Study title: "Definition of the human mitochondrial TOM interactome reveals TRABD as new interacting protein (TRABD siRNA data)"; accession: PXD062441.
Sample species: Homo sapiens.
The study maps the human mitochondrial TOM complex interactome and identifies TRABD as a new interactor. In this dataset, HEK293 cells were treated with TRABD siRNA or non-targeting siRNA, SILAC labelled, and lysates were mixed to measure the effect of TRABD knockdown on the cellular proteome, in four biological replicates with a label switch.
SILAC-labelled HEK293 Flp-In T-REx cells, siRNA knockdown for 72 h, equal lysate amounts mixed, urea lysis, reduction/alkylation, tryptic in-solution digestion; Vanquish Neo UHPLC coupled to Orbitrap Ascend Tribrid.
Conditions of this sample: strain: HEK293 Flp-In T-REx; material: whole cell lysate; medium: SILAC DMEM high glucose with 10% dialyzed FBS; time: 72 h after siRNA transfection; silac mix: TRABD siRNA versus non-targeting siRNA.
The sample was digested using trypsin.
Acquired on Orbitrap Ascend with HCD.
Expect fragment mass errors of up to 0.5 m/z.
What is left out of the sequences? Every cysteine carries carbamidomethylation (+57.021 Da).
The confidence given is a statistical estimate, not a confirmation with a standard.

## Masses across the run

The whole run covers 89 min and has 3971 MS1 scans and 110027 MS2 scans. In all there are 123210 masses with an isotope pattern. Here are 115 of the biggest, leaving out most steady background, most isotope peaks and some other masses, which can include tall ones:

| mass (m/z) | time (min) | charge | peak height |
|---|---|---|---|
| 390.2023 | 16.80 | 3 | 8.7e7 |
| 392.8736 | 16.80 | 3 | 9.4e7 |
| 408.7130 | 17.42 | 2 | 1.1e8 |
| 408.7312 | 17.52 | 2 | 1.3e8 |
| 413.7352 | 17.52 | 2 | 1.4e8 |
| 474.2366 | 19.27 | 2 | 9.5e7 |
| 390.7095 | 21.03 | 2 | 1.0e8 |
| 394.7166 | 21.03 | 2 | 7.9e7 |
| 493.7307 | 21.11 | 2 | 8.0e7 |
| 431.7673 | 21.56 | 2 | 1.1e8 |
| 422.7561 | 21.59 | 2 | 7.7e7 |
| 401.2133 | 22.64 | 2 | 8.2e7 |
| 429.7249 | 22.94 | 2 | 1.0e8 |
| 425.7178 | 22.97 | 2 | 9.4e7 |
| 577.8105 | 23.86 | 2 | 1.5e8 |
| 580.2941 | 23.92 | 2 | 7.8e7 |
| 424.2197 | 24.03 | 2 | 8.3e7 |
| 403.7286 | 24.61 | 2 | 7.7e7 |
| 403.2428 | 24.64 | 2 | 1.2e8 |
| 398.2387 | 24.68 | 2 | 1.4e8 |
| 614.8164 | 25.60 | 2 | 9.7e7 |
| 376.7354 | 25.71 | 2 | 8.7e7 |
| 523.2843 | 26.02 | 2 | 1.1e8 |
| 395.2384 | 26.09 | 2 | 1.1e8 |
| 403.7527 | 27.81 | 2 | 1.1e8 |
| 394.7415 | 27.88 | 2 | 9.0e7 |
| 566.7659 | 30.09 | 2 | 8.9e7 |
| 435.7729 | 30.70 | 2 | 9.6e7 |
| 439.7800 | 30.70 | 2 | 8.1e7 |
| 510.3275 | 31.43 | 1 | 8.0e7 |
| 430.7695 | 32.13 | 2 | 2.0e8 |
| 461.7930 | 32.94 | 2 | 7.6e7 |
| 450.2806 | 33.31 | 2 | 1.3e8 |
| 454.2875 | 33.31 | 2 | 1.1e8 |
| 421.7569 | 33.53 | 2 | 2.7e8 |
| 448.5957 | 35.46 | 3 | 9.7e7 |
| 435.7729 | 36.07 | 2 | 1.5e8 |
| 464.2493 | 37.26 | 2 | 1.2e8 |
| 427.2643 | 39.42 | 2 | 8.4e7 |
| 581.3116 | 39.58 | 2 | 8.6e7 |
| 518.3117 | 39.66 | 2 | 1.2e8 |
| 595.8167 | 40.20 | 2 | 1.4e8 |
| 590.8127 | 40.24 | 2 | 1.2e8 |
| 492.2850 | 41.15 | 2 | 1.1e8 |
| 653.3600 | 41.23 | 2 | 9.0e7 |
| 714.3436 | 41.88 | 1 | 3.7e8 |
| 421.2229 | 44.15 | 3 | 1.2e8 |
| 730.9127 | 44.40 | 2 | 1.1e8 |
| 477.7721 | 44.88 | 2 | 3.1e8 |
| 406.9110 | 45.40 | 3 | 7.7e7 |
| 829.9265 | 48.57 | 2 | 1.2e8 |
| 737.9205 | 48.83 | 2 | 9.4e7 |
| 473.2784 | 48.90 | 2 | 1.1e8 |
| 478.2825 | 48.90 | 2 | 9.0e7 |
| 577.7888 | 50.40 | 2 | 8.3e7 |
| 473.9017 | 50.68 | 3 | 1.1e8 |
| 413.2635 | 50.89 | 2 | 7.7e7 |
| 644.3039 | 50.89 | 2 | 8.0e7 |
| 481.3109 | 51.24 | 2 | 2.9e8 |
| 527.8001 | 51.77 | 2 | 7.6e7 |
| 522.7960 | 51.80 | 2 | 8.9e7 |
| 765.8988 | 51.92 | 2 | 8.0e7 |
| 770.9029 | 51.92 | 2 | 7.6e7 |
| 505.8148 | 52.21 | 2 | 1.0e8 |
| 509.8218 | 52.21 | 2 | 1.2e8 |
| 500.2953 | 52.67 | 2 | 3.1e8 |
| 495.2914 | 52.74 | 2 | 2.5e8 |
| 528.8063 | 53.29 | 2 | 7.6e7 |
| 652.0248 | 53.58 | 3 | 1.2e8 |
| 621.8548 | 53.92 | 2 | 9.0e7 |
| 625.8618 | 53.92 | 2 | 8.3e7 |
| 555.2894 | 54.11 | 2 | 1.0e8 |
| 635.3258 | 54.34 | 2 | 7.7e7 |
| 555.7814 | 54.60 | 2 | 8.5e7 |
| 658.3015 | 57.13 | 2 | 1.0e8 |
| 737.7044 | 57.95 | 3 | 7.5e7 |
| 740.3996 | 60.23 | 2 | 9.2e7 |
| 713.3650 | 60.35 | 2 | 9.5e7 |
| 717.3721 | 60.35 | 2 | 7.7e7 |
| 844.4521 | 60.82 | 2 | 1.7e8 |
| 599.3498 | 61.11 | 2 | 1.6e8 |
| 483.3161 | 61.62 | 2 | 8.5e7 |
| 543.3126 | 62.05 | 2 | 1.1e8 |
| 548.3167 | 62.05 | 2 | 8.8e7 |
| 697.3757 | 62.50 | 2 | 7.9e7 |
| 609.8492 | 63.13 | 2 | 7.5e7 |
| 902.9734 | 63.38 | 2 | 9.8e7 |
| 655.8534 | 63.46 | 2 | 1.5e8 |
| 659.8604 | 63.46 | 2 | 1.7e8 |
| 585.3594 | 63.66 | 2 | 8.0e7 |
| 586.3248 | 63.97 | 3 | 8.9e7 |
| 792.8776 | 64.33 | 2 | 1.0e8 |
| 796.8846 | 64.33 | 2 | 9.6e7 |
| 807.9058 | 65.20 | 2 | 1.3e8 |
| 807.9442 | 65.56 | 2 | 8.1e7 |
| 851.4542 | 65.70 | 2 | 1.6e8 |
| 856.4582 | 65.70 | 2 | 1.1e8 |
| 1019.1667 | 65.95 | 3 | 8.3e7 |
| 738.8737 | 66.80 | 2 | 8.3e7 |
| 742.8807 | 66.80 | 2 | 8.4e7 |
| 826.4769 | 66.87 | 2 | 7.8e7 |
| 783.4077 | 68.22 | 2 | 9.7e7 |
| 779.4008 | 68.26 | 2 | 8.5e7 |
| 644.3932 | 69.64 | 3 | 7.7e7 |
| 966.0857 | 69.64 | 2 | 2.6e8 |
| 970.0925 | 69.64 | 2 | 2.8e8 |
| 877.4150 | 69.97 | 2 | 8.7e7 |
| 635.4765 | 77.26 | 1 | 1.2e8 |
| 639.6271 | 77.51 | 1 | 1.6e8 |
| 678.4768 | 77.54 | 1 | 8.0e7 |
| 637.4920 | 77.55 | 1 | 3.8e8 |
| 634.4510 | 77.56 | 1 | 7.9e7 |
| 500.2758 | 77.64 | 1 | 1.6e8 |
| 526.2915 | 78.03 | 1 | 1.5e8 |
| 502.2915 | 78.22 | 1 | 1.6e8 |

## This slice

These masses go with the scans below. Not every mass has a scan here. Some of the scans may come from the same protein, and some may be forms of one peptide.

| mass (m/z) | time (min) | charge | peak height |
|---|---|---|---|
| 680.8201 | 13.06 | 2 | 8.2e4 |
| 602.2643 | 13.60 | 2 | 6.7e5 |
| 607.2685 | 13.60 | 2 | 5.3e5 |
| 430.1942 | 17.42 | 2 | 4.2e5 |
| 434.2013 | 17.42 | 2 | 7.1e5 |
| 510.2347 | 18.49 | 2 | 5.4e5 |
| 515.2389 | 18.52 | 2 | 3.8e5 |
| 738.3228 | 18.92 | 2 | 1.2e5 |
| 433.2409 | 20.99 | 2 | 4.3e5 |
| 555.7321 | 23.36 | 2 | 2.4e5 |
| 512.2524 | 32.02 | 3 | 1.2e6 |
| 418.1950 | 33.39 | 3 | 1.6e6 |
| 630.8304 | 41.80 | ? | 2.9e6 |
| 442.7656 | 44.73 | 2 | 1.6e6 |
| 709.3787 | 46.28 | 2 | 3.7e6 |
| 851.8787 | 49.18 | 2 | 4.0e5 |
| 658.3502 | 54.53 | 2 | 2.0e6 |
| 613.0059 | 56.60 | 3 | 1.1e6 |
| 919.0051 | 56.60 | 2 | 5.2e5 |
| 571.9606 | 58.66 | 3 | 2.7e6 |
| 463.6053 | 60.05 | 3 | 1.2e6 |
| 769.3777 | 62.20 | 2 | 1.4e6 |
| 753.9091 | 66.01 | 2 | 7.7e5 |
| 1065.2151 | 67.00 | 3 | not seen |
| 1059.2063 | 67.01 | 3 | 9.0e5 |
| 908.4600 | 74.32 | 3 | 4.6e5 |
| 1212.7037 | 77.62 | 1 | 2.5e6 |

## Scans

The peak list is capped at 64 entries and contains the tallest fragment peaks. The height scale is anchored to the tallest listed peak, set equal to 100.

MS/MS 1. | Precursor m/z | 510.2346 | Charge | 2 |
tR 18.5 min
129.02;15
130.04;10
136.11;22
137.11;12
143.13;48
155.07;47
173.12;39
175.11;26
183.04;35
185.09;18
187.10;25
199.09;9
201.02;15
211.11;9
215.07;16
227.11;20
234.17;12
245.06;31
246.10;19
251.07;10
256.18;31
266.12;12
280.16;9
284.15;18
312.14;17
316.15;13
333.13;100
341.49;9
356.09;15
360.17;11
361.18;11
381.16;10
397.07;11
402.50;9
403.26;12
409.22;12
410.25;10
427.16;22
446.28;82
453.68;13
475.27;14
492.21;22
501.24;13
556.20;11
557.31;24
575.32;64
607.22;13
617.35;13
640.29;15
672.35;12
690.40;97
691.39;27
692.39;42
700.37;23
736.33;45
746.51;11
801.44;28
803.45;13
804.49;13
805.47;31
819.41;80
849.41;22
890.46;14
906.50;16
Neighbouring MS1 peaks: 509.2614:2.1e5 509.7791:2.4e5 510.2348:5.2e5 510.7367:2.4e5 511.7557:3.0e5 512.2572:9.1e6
Top candidate: EAEDELSAR, 99%
From: Lon protease homolog, mitochondrial (LONP1, P36776)
Identified fragments: 173.12 is a2 | 175.11 is y1 | 183.04 is b2-H2O | 201.02 is b2 | 312.14 is b3-H2O | 316.15 is y3-NH3 | 333.13 is y3 | 427.16 is b4-H2O | 446.28 is y4 | 501.24 is precursor-H2O^2 | 556.20 is b5-H2O | 557.31 is y5-H2O | 575.32 is y5 | 672.35 is y6-H2O | 690.40 is y6 | 691.39 is y6 isotope | 819.41 is y7 | 890.46 is y8

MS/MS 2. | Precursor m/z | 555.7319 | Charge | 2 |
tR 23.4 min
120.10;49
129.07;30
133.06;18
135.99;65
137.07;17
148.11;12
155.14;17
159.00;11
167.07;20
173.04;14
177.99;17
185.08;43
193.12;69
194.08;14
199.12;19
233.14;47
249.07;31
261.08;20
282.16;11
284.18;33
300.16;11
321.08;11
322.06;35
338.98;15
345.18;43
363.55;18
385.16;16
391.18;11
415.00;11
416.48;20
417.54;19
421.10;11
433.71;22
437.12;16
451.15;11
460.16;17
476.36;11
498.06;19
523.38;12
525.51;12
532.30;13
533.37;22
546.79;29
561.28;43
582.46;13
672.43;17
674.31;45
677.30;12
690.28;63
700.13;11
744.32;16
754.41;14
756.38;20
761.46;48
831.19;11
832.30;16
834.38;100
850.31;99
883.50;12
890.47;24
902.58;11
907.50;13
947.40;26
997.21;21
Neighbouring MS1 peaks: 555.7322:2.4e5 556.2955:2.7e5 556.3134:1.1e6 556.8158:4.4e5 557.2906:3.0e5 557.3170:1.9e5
Top candidate: LFCETCDR(+10), 99%
From: E3 ubiquitin-protein ligase TRIM33 (TRIM33, Q9UPN9)
Identified fragments: 120.10 is imm F | 167.07 is y1-H2O | 185.08 is y1 | 233.14 is a2 | 261.08 is b2 | 282.16 is y2-H2O | 300.16 is y2 | 421.10 is b3 | 460.16 is y3 | 532.30 is b4-H2O | 546.79 is precursor-H2O^2 | 561.28 is y4 | 690.28 is y5 | 832.30 is y6-H2O | 850.31 is y6

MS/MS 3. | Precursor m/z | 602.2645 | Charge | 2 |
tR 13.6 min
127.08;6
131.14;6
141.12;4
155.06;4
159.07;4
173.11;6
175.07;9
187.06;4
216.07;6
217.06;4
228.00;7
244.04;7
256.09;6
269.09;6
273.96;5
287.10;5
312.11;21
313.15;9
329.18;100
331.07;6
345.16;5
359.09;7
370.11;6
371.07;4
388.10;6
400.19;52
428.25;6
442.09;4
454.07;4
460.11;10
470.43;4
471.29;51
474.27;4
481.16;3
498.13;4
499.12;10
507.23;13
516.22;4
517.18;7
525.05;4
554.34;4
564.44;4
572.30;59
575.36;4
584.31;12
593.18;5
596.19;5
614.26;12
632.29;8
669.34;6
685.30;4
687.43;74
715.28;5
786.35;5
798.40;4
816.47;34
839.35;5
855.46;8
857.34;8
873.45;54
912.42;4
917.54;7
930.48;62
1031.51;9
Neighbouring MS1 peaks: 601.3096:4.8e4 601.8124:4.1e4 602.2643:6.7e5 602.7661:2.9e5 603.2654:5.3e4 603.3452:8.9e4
Top candidate: GDTGGEDTAAPGR, 99%
From: dCTP pyrophosphatase 1 (DCTPP1, Q9H773)
Identified fragments: 155.06 is b2-H2O | 173.11 is b2 | 175.07 is y1 | 256.09 is b3-H2O | 312.11 is y3-NH3 | 329.18 is y3 | 331.07 is b4 | 370.11 is b5-H2O | 388.10 is b5 | 400.19 is y4 | 471.29 is y5 | 499.12 is b6-H2O | 507.23 is y11-H2O^2 | 516.22 is y11^2 | 517.18 is b6 | 554.34 is y6-H2O | 572.30 is y6 | 614.26 is b7-H2O | 632.29 is b7 | 669.34 is y7-H2O | 687.43 is y7 | 715.28 is b8-H2O | 786.35 is b9-H2O | 798.40 is y8-H2O | 816.47 is y8 | 855.46 is y9-H2O | 857.34 is b10-H2O | 873.45 is y9 | 912.42 is y10-H2O | 930.48 is y10 | 1031.51 is y11

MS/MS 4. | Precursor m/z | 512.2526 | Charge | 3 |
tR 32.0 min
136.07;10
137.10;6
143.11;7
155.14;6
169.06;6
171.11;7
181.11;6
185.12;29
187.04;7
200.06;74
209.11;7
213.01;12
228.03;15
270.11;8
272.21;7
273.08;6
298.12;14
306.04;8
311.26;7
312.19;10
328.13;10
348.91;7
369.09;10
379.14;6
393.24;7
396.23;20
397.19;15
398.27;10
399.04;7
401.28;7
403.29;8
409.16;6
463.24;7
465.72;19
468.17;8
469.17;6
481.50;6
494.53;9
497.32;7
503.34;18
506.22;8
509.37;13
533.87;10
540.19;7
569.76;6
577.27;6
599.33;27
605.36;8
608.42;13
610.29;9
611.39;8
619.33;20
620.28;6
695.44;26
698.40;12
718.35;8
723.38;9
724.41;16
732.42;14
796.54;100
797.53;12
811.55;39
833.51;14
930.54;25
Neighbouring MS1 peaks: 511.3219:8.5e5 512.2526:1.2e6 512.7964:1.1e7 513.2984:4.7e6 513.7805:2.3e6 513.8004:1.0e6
Top candidate: VCHAHPTLSEAFR(+10), 99%
From: Dihydrolipoyl dehydrogenase, mitochondrial (DLD, P09622)
Identified fragments: 185.12 is y1 | 379.14 is b3-H2O | 393.24 is b7-H2O^2 | 403.29 is y3 | 465.72 is y8^2 | 468.17 is b4 | 569.76 is y10^2 | 577.27 is a5 | 605.36 is b5 | 619.33 is y5 | 620.28 is y5 isotope | 718.35 is y12^2 | 732.42 is y6 | 833.51 is y7 | 930.54 is y8

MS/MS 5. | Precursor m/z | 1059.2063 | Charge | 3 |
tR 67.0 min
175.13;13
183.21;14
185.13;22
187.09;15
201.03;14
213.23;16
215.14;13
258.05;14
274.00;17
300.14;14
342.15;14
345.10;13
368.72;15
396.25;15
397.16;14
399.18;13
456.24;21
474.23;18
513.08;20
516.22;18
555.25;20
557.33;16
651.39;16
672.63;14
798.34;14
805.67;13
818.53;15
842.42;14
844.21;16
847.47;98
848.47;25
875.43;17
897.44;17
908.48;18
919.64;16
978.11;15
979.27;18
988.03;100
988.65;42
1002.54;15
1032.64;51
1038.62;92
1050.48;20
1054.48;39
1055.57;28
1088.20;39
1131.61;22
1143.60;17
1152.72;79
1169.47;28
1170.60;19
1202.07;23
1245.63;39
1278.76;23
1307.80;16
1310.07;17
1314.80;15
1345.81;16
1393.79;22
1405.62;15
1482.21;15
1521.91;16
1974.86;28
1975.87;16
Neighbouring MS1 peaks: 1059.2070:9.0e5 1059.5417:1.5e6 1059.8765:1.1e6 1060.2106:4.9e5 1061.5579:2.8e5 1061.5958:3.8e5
Top candidate: IVSGEAESVEVTPENLQDFVGKPVFTVER, 99%
From: Lon protease homolog, mitochondrial (LONP1, P36776)
Identified fragments: 175.13 is y1 | 185.13 is a2 | 213.23 is b2 | 300.14 is b3 | 557.33 is b6 | 651.39 is y5 | 847.47 is y7 | 848.47 is y7 isotope | 875.43 is y15^2 | 979.27 is y17-H2O^2 | 988.03 is y17^2 | 1032.64 is y9 | 1038.62 is y18^2 | 1088.20 is y19^2 | 1131.61 is y10 | 1143.60 is y20-H2O^2 | 1152.72 is y20^2 | 1202.07 is y21^2 | 1245.63 is y22^2 | 1278.76 is y11 | 1310.07 is y23^2 | 1345.81 is y24^2 | 1393.79 is y12 | 1482.21 is y27^2 | 1521.91 is y13

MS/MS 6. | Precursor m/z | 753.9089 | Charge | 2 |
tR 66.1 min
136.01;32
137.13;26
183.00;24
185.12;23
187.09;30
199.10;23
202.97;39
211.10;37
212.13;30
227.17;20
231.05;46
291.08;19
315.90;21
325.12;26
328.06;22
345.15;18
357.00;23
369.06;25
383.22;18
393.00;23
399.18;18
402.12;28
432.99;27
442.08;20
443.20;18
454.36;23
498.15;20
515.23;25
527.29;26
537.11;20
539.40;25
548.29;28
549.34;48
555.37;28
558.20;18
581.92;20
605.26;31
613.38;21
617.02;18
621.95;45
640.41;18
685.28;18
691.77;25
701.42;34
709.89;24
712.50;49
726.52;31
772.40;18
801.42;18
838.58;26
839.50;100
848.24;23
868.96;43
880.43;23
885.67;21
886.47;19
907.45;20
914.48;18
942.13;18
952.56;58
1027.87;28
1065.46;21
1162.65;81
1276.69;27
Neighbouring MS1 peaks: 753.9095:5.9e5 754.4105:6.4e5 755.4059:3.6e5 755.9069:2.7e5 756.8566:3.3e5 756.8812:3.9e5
Top candidate: TENPLILIDEVDK(+8), 99%
From: Lon protease homolog, mitochondrial (LONP1, P36776)
Identified fragments: 231.05 is b2 | 328.06 is b3-NH3 | 345.15 is b3 | 442.08 is b4 | 498.15 is y4 | 527.29 is a5 | 555.37 is b5 | 581.92 is y10^2 | 613.38 is y5 | 640.41 is a6 | 726.52 is y6 | 839.50 is y7 | 952.56 is y8 | 1162.65 is y10 | 1276.69 is y11

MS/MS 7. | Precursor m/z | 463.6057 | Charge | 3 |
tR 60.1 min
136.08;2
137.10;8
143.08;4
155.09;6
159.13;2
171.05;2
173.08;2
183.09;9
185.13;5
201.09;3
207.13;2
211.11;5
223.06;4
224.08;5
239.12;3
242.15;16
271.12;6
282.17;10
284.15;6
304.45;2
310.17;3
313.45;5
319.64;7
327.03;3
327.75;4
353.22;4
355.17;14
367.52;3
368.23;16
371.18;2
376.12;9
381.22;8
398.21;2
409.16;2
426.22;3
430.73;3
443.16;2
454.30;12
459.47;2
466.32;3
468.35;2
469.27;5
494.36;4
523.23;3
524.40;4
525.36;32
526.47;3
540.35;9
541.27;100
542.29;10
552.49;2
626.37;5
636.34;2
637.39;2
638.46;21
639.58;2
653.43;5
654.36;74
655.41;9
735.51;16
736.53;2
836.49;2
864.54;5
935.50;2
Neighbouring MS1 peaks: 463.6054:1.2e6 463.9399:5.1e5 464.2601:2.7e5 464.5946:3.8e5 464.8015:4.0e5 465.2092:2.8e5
Top candidate: CR(+10)VDLPLAVLSK(+8), 99%
From: dCTP pyrophosphatase 1 (DCTPP1, Q9H773)
Identified fragments: 137.10 is y1-H2O | 155.09 is y1 | 242.15 is y2 | 271.12 is b4^2 | 310.17 is b2-NH3 | 355.17 is y3 | 368.23 is y7^2 | 376.12 is b6^2 | 398.21 is a3 | 409.16 is b3-NH3 | 426.22 is b3 | 454.30 is y4 | 468.35 is b8^2 | 525.36 is y5 | 526.47 is y5 isotope | 541.27 is b4 | 542.29 is b4 isotope | 626.37 is a5 | 636.34 is b5-H2O | 638.46 is y6 | 639.58 is y6 isotope | 654.36 is b5 | 655.41 is b5 isotope | 735.51 is y7 | 736.53 is y7 isotope | 864.54 is b7 | 935.50 is b8

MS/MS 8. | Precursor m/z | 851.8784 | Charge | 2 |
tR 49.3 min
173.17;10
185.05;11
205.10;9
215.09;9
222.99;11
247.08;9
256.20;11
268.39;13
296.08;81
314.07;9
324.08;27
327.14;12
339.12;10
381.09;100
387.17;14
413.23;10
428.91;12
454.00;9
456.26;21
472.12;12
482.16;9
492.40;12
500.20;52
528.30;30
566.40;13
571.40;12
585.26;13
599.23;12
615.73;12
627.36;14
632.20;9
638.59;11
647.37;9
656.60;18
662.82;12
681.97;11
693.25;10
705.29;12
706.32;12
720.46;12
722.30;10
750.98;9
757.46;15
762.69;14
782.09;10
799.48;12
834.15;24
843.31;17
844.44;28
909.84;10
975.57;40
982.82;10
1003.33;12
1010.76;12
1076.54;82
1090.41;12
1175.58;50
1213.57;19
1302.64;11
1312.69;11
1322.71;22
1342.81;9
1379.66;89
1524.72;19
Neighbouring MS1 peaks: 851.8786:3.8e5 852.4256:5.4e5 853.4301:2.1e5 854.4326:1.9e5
Top candidate: CYGFVTMSTAEEATK(+8), 99%
From: Scaffold attachment factor B1 (SAFB, Q15424)
Identified fragments: 256.20 is y2 | 296.08 is a2 | 324.08 is b2 | 327.14 is y3 | 381.09 is b3 | 456.26 is y4 | 500.20 is a4 | 528.30 is b4 | 585.26 is y5 | 599.23 is a5 | 627.36 is b5 | 656.60 is y6 | 757.46 is y7 | 844.44 is y8 | 975.57 is y9 | 1076.54 is y10 | 1175.58 is y11 | 1322.71 is y12 | 1379.66 is y13 | 1524.72 is y14-H2O

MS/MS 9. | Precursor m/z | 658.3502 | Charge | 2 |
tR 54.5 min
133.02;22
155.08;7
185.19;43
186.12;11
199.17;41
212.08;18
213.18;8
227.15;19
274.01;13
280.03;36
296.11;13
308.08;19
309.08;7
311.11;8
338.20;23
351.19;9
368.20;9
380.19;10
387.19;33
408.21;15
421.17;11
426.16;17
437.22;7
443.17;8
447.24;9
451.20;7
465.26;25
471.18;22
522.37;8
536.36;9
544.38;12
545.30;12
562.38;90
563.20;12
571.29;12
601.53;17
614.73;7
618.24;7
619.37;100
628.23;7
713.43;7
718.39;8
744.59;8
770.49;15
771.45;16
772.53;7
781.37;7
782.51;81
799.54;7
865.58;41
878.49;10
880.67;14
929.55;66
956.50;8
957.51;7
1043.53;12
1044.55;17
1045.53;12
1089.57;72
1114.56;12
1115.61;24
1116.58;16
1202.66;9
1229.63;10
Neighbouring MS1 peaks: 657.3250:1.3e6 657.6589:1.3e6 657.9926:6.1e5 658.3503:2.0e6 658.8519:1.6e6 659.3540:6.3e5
Top candidate: ILCFYGPPGVGK(+8), 99%
From: Lon protease homolog, mitochondrial (LONP1, P36776)
Identified fragments: 155.08 is y1 | 199.17 is a2 | 212.08 is y2 | 227.15 is b2 | 311.11 is y3 | 351.19 is y4-NH3 | 368.20 is y4 | 387.19 is b3 | 447.24 is y5-H2O | 465.26 is y5 | 544.38 is y6-H2O | 545.30 is y6-NH3 or y10^2 | 562.38 is y6 | 563.20 is y6 isotope | 619.37 is y7 | 782.51 is y8 | 929.55 is y9 | 1089.57 is y10 | 1202.66 is y11

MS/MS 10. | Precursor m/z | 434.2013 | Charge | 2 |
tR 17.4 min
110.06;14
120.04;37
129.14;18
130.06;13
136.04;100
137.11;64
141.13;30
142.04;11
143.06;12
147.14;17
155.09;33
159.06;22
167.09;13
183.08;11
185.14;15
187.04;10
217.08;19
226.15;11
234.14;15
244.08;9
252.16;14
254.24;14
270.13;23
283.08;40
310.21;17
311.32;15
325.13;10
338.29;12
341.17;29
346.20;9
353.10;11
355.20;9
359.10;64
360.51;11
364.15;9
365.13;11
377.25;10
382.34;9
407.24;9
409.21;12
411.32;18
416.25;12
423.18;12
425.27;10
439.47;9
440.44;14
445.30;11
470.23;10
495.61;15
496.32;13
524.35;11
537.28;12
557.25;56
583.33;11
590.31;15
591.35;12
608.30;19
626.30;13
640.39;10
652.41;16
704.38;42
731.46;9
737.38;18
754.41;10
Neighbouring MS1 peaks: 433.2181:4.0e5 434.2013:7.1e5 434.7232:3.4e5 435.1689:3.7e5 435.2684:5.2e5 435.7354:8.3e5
Top candidate: YFSEADK(+8), 99%
From: Inosine-5'-monophosphate dehydrogenase 2 (IMPDH2, P12268)
Identified fragments: 120.04 is imm F | 155.09 is y1 | 252.16 is y2-H2O | 270.13 is y2 | 283.08 is a2 | 341.17 is y3 | 425.27 is precursor-H2O^2 | 470.23 is y4 | 557.25 is y5 | 704.38 is y6

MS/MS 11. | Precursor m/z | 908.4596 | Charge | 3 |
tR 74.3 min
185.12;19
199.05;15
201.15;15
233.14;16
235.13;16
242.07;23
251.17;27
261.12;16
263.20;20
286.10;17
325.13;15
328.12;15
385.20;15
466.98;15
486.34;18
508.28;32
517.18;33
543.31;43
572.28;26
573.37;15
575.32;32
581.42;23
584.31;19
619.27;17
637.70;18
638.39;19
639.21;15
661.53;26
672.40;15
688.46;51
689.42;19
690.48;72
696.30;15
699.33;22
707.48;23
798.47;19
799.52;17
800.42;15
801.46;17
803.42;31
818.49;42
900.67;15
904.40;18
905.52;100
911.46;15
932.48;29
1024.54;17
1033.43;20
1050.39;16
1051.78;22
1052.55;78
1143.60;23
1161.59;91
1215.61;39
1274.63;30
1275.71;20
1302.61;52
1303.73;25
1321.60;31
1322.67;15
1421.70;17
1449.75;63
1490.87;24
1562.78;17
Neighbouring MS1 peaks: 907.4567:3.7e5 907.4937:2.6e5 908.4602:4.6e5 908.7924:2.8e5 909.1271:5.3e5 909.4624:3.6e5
Top candidate: HLPNLLDETQIFSYFSQFGTVTR(+10), 99%
From: MKI67 FHA domain-interacting nucleolar phosphoprotein (NIFK, Q9BYG3)
Identified fragments: 185.12 is y1 | 233.14 is b2-H2O | 251.17 is b2 | 286.10 is y2 | 385.20 is y3 | 466.98 is b8^2 | 486.34 is y4 | 517.18 is b9^2 | 543.31 is y5 | 575.32 is b5 | 581.42 is b10^2 | 672.40 is y6-H2O | 688.46 is b6 | 689.42 is b6 isotope | 690.48 is y6 | 801.46 is y7-NH3 | 803.42 is b7 | 818.49 is y7 | 905.52 is y8 | 932.48 is b8 | 1033.43 is b9 | 1052.55 is y9 | 1143.60 is b10-H2O | 1161.59 is b10 | 1215.61 is y10 | 1274.63 is b11 | 1275.71 is b11 isotope | 1302.61 is y11 | 1303.73 is y11 isotope | 1421.70 is b12 | 1449.75 is y12 | 1562.78 is y13

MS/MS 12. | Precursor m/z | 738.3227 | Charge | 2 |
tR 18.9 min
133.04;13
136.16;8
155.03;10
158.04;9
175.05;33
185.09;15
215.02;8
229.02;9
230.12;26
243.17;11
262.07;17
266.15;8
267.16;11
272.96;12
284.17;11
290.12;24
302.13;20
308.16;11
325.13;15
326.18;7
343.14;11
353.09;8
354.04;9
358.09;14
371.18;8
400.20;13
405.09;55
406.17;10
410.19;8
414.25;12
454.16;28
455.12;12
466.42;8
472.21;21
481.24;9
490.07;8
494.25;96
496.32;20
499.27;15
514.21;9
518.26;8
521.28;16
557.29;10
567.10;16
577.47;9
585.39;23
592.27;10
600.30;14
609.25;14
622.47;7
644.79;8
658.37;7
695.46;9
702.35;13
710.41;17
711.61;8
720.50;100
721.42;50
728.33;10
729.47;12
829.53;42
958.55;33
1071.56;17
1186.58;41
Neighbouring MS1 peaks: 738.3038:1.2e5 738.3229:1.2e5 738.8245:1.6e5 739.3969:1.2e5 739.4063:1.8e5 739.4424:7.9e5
Top candidate: CEDLETQTQSEK(+8), 99%
From: Podocalyxin (PODXL, O00592)
Identified fragments: 133.04 is a1 | 155.03 is y1 | 262.07 is a2 | 266.15 is y2-H2O | 267.16 is y2-NH3 | 284.17 is y2 | 290.12 is b2 | 353.09 is y3-H2O | 371.18 is y3 | 405.09 is b3 | 406.17 is b3 isotope | 481.24 is y4-H2O | 499.27 is y4 | 518.26 is b4 | 600.30 is y5 | 658.37 is y11^2 | 710.41 is y6-H2O | 728.33 is y6 | 729.47 is precursor-H2O^2 | 829.53 is y7 | 958.55 is y8 | 1071.56 is y9 | 1186.58 is y10

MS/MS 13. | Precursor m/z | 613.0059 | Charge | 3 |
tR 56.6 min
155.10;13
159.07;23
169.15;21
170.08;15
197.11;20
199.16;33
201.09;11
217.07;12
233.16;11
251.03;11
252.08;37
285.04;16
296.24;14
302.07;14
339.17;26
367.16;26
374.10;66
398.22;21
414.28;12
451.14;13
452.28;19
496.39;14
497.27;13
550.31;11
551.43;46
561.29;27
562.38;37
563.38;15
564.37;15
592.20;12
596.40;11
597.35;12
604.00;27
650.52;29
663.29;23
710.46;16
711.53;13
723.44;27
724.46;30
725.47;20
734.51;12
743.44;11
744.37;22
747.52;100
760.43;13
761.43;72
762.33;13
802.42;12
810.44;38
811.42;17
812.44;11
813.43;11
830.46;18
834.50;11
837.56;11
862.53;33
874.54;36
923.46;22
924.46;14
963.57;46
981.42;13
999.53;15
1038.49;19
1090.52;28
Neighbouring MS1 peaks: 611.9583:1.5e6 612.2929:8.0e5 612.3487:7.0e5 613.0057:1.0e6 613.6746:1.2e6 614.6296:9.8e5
Top candidate: K(+8)YEQGFITDPVVLSPK(+8), 99%
From: Inosine-5'-monophosphate dehydrogenase 2 (IMPDH2, P12268)
Identified fragments: 155.10 is y1 | 252.08 is y2 | 339.17 is y3 | 452.28 is y4 | 551.43 is y5 | 597.35 is b5-NH3 | 650.52 is y6 | 744.37 is b6-NH3 | 747.52 is y7 | 761.43 is b6 | 762.33 is b6 isotope | 862.53 is y8 | 874.54 is b7 | 963.57 is y9 | 1090.52 is b9

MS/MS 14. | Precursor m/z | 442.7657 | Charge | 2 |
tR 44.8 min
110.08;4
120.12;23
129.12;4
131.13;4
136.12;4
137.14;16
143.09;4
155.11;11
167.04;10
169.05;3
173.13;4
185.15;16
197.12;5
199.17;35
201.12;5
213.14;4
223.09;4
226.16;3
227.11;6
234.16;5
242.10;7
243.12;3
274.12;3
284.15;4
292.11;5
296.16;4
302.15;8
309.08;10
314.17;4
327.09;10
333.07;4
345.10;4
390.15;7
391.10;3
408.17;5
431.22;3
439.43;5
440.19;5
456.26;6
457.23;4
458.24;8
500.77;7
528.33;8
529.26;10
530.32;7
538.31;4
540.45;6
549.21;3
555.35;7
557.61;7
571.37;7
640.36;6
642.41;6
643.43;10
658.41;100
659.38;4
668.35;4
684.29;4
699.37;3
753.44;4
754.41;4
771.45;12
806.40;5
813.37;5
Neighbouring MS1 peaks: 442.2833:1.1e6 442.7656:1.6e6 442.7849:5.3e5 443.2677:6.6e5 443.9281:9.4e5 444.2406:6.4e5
Top candidate: LISLICR(+10), 99%
From: Podocalyxin (PODXL, O00592)
Identified fragments: 167.04 is y1-H2O | 185.15 is y1 | 199.17 is a2 | 227.11 is b2 | 296.16 is b3-H2O | 314.17 is b3 | 327.09 is y2-H2O | 345.10 is y2 | 458.24 is y3 | 540.45 is b5 | 571.37 is y4 | 640.36 is y5-H2O | 658.41 is y5 | 659.38 is y5 isotope | 753.44 is y6-H2O | 754.41 is y6-NH3 | 771.45 is y6

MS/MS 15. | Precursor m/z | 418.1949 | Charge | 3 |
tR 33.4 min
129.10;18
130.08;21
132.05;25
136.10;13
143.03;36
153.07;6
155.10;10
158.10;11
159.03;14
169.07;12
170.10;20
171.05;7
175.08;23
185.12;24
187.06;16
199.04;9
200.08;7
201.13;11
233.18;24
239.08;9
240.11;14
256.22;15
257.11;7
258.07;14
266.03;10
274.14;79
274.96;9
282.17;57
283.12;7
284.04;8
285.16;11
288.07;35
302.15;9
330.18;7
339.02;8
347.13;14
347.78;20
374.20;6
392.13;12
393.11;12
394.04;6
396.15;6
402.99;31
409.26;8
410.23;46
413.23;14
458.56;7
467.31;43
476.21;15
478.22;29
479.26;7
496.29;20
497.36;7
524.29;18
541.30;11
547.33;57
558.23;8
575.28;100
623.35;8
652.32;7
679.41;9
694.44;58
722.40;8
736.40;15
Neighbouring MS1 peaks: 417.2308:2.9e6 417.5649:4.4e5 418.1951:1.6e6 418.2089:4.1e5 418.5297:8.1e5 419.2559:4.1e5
Top candidate: DWEQFHQPR(+10), 99%
From: dCTP pyrophosphatase 1 (DCTPP1, Q9H773)
Identified fragments: 159.03 is imm W | 185.12 is y1 | 274.14 is a2 or y4^2 | 282.17 is y2 | 302.15 is b2 | 347.78 is y5^2 | 410.23 is y3 | 413.23 is b6-H2O^2 or b3-H2O | 476.21 is y7^2 | 547.33 is y4 | 694.44 is y5

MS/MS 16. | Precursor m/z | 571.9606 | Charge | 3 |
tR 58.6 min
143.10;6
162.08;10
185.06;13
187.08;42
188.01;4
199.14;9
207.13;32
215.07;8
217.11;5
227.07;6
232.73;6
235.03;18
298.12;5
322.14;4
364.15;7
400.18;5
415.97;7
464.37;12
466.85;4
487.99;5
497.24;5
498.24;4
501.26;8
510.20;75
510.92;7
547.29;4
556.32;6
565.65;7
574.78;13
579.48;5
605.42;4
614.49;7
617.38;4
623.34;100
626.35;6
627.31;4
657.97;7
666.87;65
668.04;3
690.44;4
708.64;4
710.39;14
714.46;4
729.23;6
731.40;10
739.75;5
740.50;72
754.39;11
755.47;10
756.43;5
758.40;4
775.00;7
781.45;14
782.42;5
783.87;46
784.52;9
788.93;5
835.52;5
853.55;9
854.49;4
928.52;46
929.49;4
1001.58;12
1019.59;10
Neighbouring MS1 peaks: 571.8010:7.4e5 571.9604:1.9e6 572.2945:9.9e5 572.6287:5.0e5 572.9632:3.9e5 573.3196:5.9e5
Top candidate: FSFSPEPTLEDIR(+10)R(+10), 99%
From: dCTP pyrophosphatase 1 (DCTPP1, Q9H773)
Identified fragments: 185.06 is y1 | 207.13 is a2 | 217.11 is b2-H2O | 235.03 is b2 | 364.15 is b3-H2O | 464.37 is y3 | 501.26 is y8-H2O^2 | 510.20 is y8^2 | 574.78 is y9^2 | 579.48 is y4 | 623.34 is y10^2 | 666.87 is y11^2 | 690.44 is y5-H2O | 731.40 is y12-H2O^2 | 740.50 is y12^2 | 783.87 is y13^2 | 1001.58 is y8-H2O | 1019.59 is y8

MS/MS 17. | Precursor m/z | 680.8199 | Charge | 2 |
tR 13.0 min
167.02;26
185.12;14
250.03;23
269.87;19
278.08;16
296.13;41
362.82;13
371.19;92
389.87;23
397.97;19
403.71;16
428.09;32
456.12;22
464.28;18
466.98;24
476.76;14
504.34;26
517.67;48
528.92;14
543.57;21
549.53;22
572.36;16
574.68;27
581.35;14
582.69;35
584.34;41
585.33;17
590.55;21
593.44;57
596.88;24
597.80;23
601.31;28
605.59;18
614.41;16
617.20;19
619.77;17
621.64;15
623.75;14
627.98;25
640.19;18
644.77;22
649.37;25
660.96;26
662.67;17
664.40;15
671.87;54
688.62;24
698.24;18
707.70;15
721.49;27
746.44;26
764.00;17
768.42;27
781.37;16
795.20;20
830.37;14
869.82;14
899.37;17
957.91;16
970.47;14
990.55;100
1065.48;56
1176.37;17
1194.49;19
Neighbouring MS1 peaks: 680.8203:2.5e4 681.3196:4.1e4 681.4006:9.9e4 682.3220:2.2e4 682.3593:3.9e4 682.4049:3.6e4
Top candidate: R(+10)EPAEQPGDGER(+10), 99%
From: Scaffold attachment factor B1 (SAFB, Q15424) (or a close relative)
Identified fragments: 185.12 is y1 | 278.08 is b2-H2O | 296.13 is b2 | 371.19 is y3 | 464.28 is b4 | 593.44 is b5 | 640.19 is y6 | 671.87 is precursor-H2O^2 | 721.49 is b6 | 768.42 is y7 | 990.55 is b9 | 1065.48 is y10 | 1194.49 is y11

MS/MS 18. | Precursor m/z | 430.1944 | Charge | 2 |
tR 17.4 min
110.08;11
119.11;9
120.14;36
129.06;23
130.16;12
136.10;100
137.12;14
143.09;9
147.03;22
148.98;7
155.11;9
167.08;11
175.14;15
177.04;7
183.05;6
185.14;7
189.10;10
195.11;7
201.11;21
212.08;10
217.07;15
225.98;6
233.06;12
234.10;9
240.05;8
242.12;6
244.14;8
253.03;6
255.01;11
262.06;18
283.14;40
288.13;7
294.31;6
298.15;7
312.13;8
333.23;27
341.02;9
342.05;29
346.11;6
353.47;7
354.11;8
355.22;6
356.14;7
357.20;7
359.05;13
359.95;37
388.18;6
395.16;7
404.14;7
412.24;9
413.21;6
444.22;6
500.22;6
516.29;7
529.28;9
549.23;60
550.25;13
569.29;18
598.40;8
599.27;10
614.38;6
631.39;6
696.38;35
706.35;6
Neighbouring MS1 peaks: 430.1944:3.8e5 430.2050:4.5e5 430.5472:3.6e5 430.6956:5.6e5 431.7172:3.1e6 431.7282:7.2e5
Relative to scan 10, the neutral mass is about 8.01 Da lighter. Shifted by that mass: scan 10's y1 to 147.03, y2 to 262.06, y3 to 333.23, y5 to 549.23, y6 to 696.38.
Top candidate: YFSEADK, 98%
From: Inosine-5'-monophosphate dehydrogenase 2 (IMPDH2, P12268)
Identified fragments: 120.14 is imm F | 129.06 is y1-H2O | 147.03 is y1 | 244.14 is y2-H2O | 262.06 is y2 | 283.14 is a2 | 333.23 is y3 | 444.22 is y4-H2O | 549.23 is y5 | 550.25 is y5 isotope | 598.40 is b5 | 696.38 is y6

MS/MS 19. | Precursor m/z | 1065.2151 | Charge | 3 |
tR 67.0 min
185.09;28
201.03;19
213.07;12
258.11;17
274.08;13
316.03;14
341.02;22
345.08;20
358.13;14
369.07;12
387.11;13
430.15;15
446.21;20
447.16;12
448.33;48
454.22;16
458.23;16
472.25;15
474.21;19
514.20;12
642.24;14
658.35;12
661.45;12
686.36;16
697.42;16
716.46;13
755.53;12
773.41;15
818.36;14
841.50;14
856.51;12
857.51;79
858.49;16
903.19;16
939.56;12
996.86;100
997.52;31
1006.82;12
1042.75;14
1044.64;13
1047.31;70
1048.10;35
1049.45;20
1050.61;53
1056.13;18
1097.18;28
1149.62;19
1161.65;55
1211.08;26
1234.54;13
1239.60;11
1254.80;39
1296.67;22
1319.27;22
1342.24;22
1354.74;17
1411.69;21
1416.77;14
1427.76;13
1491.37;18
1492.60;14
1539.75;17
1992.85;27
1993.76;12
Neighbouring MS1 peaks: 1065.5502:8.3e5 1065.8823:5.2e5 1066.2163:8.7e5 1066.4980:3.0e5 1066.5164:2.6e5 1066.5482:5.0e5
Compared with scan 5, the neutral mass is about 18.03 Da heavier. Recurring here: that scan's b2. Moved by the same mass: scan 5's y9 to 1050.61, y10 to 1149.62, y11 to 1296.67, y12 to 1411.69, y13 to 1539.75.
Top candidate: IVSGEAESVEVTPENLQDFVGK(+8)PVFTVER(+10), 99%
From: Lon protease homolog, mitochondrial (LONP1, P36776)
Identified fragments: 185.09 is y1 | 213.07 is b2 | 387.11 is b8^2 | 458.23 is a5 | 514.20 is y4 | 661.45 is y5 | 686.36 is b7 | 773.41 is b8 | 857.51 is y7 | 858.49 is y7 isotope | 939.56 is y16-H2O^2 | 996.86 is y17^2 | 1047.31 is y18^2 | 1050.61 is y9 | 1097.18 is y19^2 | 1149.62 is y10 | 1161.65 is y20^2 | 1211.08 is y21^2 | 1254.80 is y22^2 | 1296.67 is y11 | 1319.27 is y23^2 | 1354.74 is y24^2 | 1411.69 is y12 | 1427.76 is b14 | 1491.37 is y27^2 | 1539.75 is y13

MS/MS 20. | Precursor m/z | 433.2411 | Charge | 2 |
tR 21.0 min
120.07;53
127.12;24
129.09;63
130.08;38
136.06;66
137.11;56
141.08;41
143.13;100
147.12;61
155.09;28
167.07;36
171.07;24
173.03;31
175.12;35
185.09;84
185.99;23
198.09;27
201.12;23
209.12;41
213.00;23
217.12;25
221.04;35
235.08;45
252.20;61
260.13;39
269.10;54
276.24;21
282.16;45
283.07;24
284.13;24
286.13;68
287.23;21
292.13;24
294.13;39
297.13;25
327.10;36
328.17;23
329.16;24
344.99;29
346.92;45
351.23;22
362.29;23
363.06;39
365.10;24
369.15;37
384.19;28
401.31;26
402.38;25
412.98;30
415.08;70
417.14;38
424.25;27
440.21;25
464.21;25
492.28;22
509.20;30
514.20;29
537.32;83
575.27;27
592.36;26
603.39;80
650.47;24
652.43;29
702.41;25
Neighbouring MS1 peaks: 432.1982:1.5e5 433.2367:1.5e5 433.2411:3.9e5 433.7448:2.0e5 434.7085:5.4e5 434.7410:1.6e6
Top candidate: QSLPASPR(+10), 99%
From: MAP7 domain-containing protein 1 (MAP7D1, Q3KQU3)
Identified fragments: 167.07 is y1-H2O | 185.09 is y1 | 198.09 is b2-H2O | 269.10 is y5^2 | 282.16 is y2 | 329.16 is b3 | 351.23 is y3-H2O | 369.15 is y3 | 424.25 is precursor-H2O^2 | 440.21 is y4 | 537.32 is y5 | 650.47 is y6

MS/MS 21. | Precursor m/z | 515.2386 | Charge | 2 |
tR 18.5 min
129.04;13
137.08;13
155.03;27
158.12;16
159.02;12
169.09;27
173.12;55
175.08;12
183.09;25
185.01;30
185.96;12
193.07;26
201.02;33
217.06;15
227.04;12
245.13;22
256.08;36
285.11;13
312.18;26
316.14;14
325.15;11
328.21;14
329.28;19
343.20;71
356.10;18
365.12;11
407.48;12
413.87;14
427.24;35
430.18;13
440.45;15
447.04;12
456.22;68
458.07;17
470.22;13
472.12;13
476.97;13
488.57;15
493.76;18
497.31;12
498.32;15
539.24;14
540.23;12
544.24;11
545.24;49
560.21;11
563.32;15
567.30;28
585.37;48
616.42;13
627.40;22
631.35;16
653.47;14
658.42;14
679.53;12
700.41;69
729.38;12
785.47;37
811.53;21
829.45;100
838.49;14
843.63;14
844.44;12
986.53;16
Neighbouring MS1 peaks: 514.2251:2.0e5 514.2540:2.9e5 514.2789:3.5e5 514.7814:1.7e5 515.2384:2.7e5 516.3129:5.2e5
Against scan 1, the neutral mass is about 10.01 Da heavier. The peaks in common include scan 1's b2. Shifted by that mass: that scan's y1 to 185.01, y3 to 343.20, y4 to 456.22, y5 to 585.37, y6 to 700.41.
Top candidate: EAEDELSAR(+10), 99%
From: Lon protease homolog, mitochondrial (LONP1, P36776)
Identified fragments: 173.12 is a2 | 183.09 is b2-H2O | 185.01 is y1 | 201.02 is b2 | 256.08 is y2 | 312.18 is b3-H2O | 325.15 is y3-H2O | 343.20 is y3 | 456.22 is y4 | 567.30 is y5-H2O | 585.37 is y5 | 700.41 is y6 | 829.45 is y7

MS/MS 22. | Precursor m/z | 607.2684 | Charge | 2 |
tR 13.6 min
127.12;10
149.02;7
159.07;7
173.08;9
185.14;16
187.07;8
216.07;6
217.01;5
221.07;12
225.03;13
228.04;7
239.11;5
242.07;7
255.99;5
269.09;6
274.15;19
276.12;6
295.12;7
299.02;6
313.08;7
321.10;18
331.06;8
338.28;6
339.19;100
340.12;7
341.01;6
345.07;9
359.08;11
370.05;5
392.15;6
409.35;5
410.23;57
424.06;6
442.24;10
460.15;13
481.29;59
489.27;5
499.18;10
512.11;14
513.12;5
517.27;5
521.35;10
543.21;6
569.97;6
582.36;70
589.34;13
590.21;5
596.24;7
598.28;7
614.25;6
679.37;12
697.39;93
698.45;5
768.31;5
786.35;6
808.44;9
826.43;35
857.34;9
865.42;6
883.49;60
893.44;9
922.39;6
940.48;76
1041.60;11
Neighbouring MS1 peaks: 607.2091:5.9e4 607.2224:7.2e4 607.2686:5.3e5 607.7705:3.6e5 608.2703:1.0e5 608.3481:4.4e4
Against scan 3, the neutral mass is about 10.01 Da heavier. Recurring here: that scan's b2, b4 and b6. Moved by the same mass: that scan's y1 to 185.14, y3 to 339.19, y4 to 410.23, y5 to 481.29, y6 to 582.36.
Top candidate: GDTGGEDTAAPGR(+10), 99%
From: dCTP pyrophosphatase 1 (DCTPP1, Q9H773)
Identified fragments: 173.08 is b2 | 185.14 is y1 | 242.07 is y2 | 274.15 is b3 | 313.08 is b4-H2O | 331.06 is b4 | 339.19 is y3 | 410.23 is y4 | 442.24 is y9^2 | 481.29 is y5 | 489.27 is a6 | 499.18 is b6-H2O | 517.27 is b6 | 521.35 is y11^2 | 582.36 is y6 | 598.28 is precursor-H2O^2 | 614.25 is b7-H2O | 679.37 is y7-H2O | 697.39 is y7 | 698.45 is y7 isotope | 786.35 is b9-H2O | 808.44 is y8-H2O | 826.43 is y8 | 857.34 is b10-H2O | 865.42 is y9-H2O | 883.49 is y9 | 922.39 is y10-H2O | 940.48 is y10 | 1041.60 is y11

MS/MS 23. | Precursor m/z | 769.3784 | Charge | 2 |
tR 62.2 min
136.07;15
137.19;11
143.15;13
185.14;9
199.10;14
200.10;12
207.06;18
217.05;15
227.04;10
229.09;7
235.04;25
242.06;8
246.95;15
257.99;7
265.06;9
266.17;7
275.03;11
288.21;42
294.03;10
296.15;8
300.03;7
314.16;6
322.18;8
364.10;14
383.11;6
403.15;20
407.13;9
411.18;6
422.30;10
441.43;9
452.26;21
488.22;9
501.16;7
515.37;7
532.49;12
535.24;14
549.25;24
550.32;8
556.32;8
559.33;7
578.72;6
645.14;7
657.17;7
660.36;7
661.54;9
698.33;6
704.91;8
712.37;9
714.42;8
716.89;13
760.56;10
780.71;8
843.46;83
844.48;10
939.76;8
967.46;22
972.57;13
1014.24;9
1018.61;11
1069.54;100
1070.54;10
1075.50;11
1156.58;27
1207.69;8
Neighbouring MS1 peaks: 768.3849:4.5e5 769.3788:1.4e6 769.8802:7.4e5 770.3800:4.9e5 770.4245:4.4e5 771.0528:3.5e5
Relative to scan 16, the neutral mass is about 176.12 Da lighter. Recurring here: scan 16's b2. Shifted by that mass, divided by the ion's charge: that scan's y3 to 288.21 (y2 here), y4 to 403.15 (y3 here), y8 to 843.46 (y7 here), y8^2 to 422.30 (y7^2 here), y10^2 to 535.24 (y9^2 here).
Top candidate: FSFSPEPTLEDIR, 99%
From: dCTP pyrophosphatase 1 (DCTPP1, Q9H773)
Identified fragments: 207.06 is a2 | 217.05 is b2-H2O | 235.04 is b2 | 288.21 is y2 | 364.10 is b3-H2O | 403.15 is y3 | 422.30 is y7^2 | 515.37 is y4-NH3 | 535.24 is y9^2 | 549.25 is b5-NH3 | 550.32 is b5-NH3 isotope | 578.72 is y10^2 | 760.56 is precursor-H2O^2 | 843.46 is y7 | 844.48 is y7 isotope | 972.57 is y8 | 1069.54 is y9 | 1070.54 is y9 isotope | 1156.58 is y10

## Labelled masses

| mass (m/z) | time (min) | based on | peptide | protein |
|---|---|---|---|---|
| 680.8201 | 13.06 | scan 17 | R(+10)EPAEQPGDGER(+10) | SAFB (or a close relative) |
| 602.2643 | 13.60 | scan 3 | GDTGGEDTAAPGR | DCTPP1 |
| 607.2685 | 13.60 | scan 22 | GDTGGEDTAAPGR(+10) | DCTPP1 |
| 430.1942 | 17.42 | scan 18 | YFSEADK | IMPDH2 |
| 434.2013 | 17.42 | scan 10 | YFSEADK(+8) | IMPDH2 |
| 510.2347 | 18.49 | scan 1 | EAEDELSAR | LONP1 |
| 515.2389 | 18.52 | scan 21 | EAEDELSAR(+10) | LONP1 |
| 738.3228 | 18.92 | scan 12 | CEDLETQTQSEK(+8) | PODXL |
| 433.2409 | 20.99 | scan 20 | QSLPASPR(+10) | MAP7D1 |
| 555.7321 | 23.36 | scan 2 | LFCETCDR(+10) | TRIM33 |
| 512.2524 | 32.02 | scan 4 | VCHAHPTLSEAFR(+10) | DLD |
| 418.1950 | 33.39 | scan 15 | DWEQFHQPR(+10) | DCTPP1 |
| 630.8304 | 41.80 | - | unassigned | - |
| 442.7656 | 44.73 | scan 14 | LISLICR(+10) | PODXL |
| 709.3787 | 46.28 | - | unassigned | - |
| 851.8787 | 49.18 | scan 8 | CYGFVTMSTAEEATK(+8) | SAFB |
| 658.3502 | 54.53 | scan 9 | ILCFYGPPGVGK(+8) | LONP1 |
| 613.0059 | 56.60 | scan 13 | K(+8)YEQGFITDPVVLSPK(+8) | IMPDH2 |
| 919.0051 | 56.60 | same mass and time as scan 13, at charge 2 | K(+8)YEQGFITDPVVLSPK(+8) | IMPDH2 |
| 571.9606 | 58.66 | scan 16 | FSFSPEPTLEDIR(+10)R(+10) | DCTPP1 |
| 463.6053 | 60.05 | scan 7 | CR(+10)VDLPLAVLSK(+8) | DCTPP1 |
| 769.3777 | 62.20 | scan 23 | FSFSPEPTLEDIR | DCTPP1 |
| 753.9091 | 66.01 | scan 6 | TENPLILIDEVDK(+8) | LONP1 |
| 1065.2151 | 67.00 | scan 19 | IVSGEAESVEVTPENLQDFVGK(+8)PVFTVER(+10) | LONP1 |
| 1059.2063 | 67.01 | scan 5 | IVSGEAESVEVTPENLQDFVGKPVFTVER | LONP1 |
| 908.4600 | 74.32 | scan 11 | HLPNLLDETQIFSYFSQFGTVTR(+10) | NIFK |
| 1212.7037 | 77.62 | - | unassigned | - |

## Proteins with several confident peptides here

- Scans 1, 5, 6, 9, 19 and 21: 4 peptides of Lon protease homolog, mitochondrial (LONP1, P36776). These scans cover residues 245-253, 518-529, 582-594 and 727-755 of its 959 residues.
- Scans 3, 7, 15, 16, 22 and 23: 5 peptides of dCTP pyrophosphatase 1 (DCTPP1, Q9H773). These scans cover residues 10-36, 46-54 and 110-121 of its 170 residues.
- Scans 8 and 17: 2 peptides of Scaffold attachment factor B1 (SAFB, Q15424). These scans cover residues 295-306 and 448-462 of its 915 residues. 1 of the peptides could also come from a close relative.
- Scans 10, 13 and 18: 2 peptides of Inosine-5'-monophosphate dehydrogenase 2 (IMPDH2, P12268). These scans cover residues 109-124 and 430-436 of its 514 residues.
- Scans 12 and 14: 2 peptides of Podocalyxin (PODXL, O00592). These scans cover residues 344-355 and 376-382 of its 558 residues.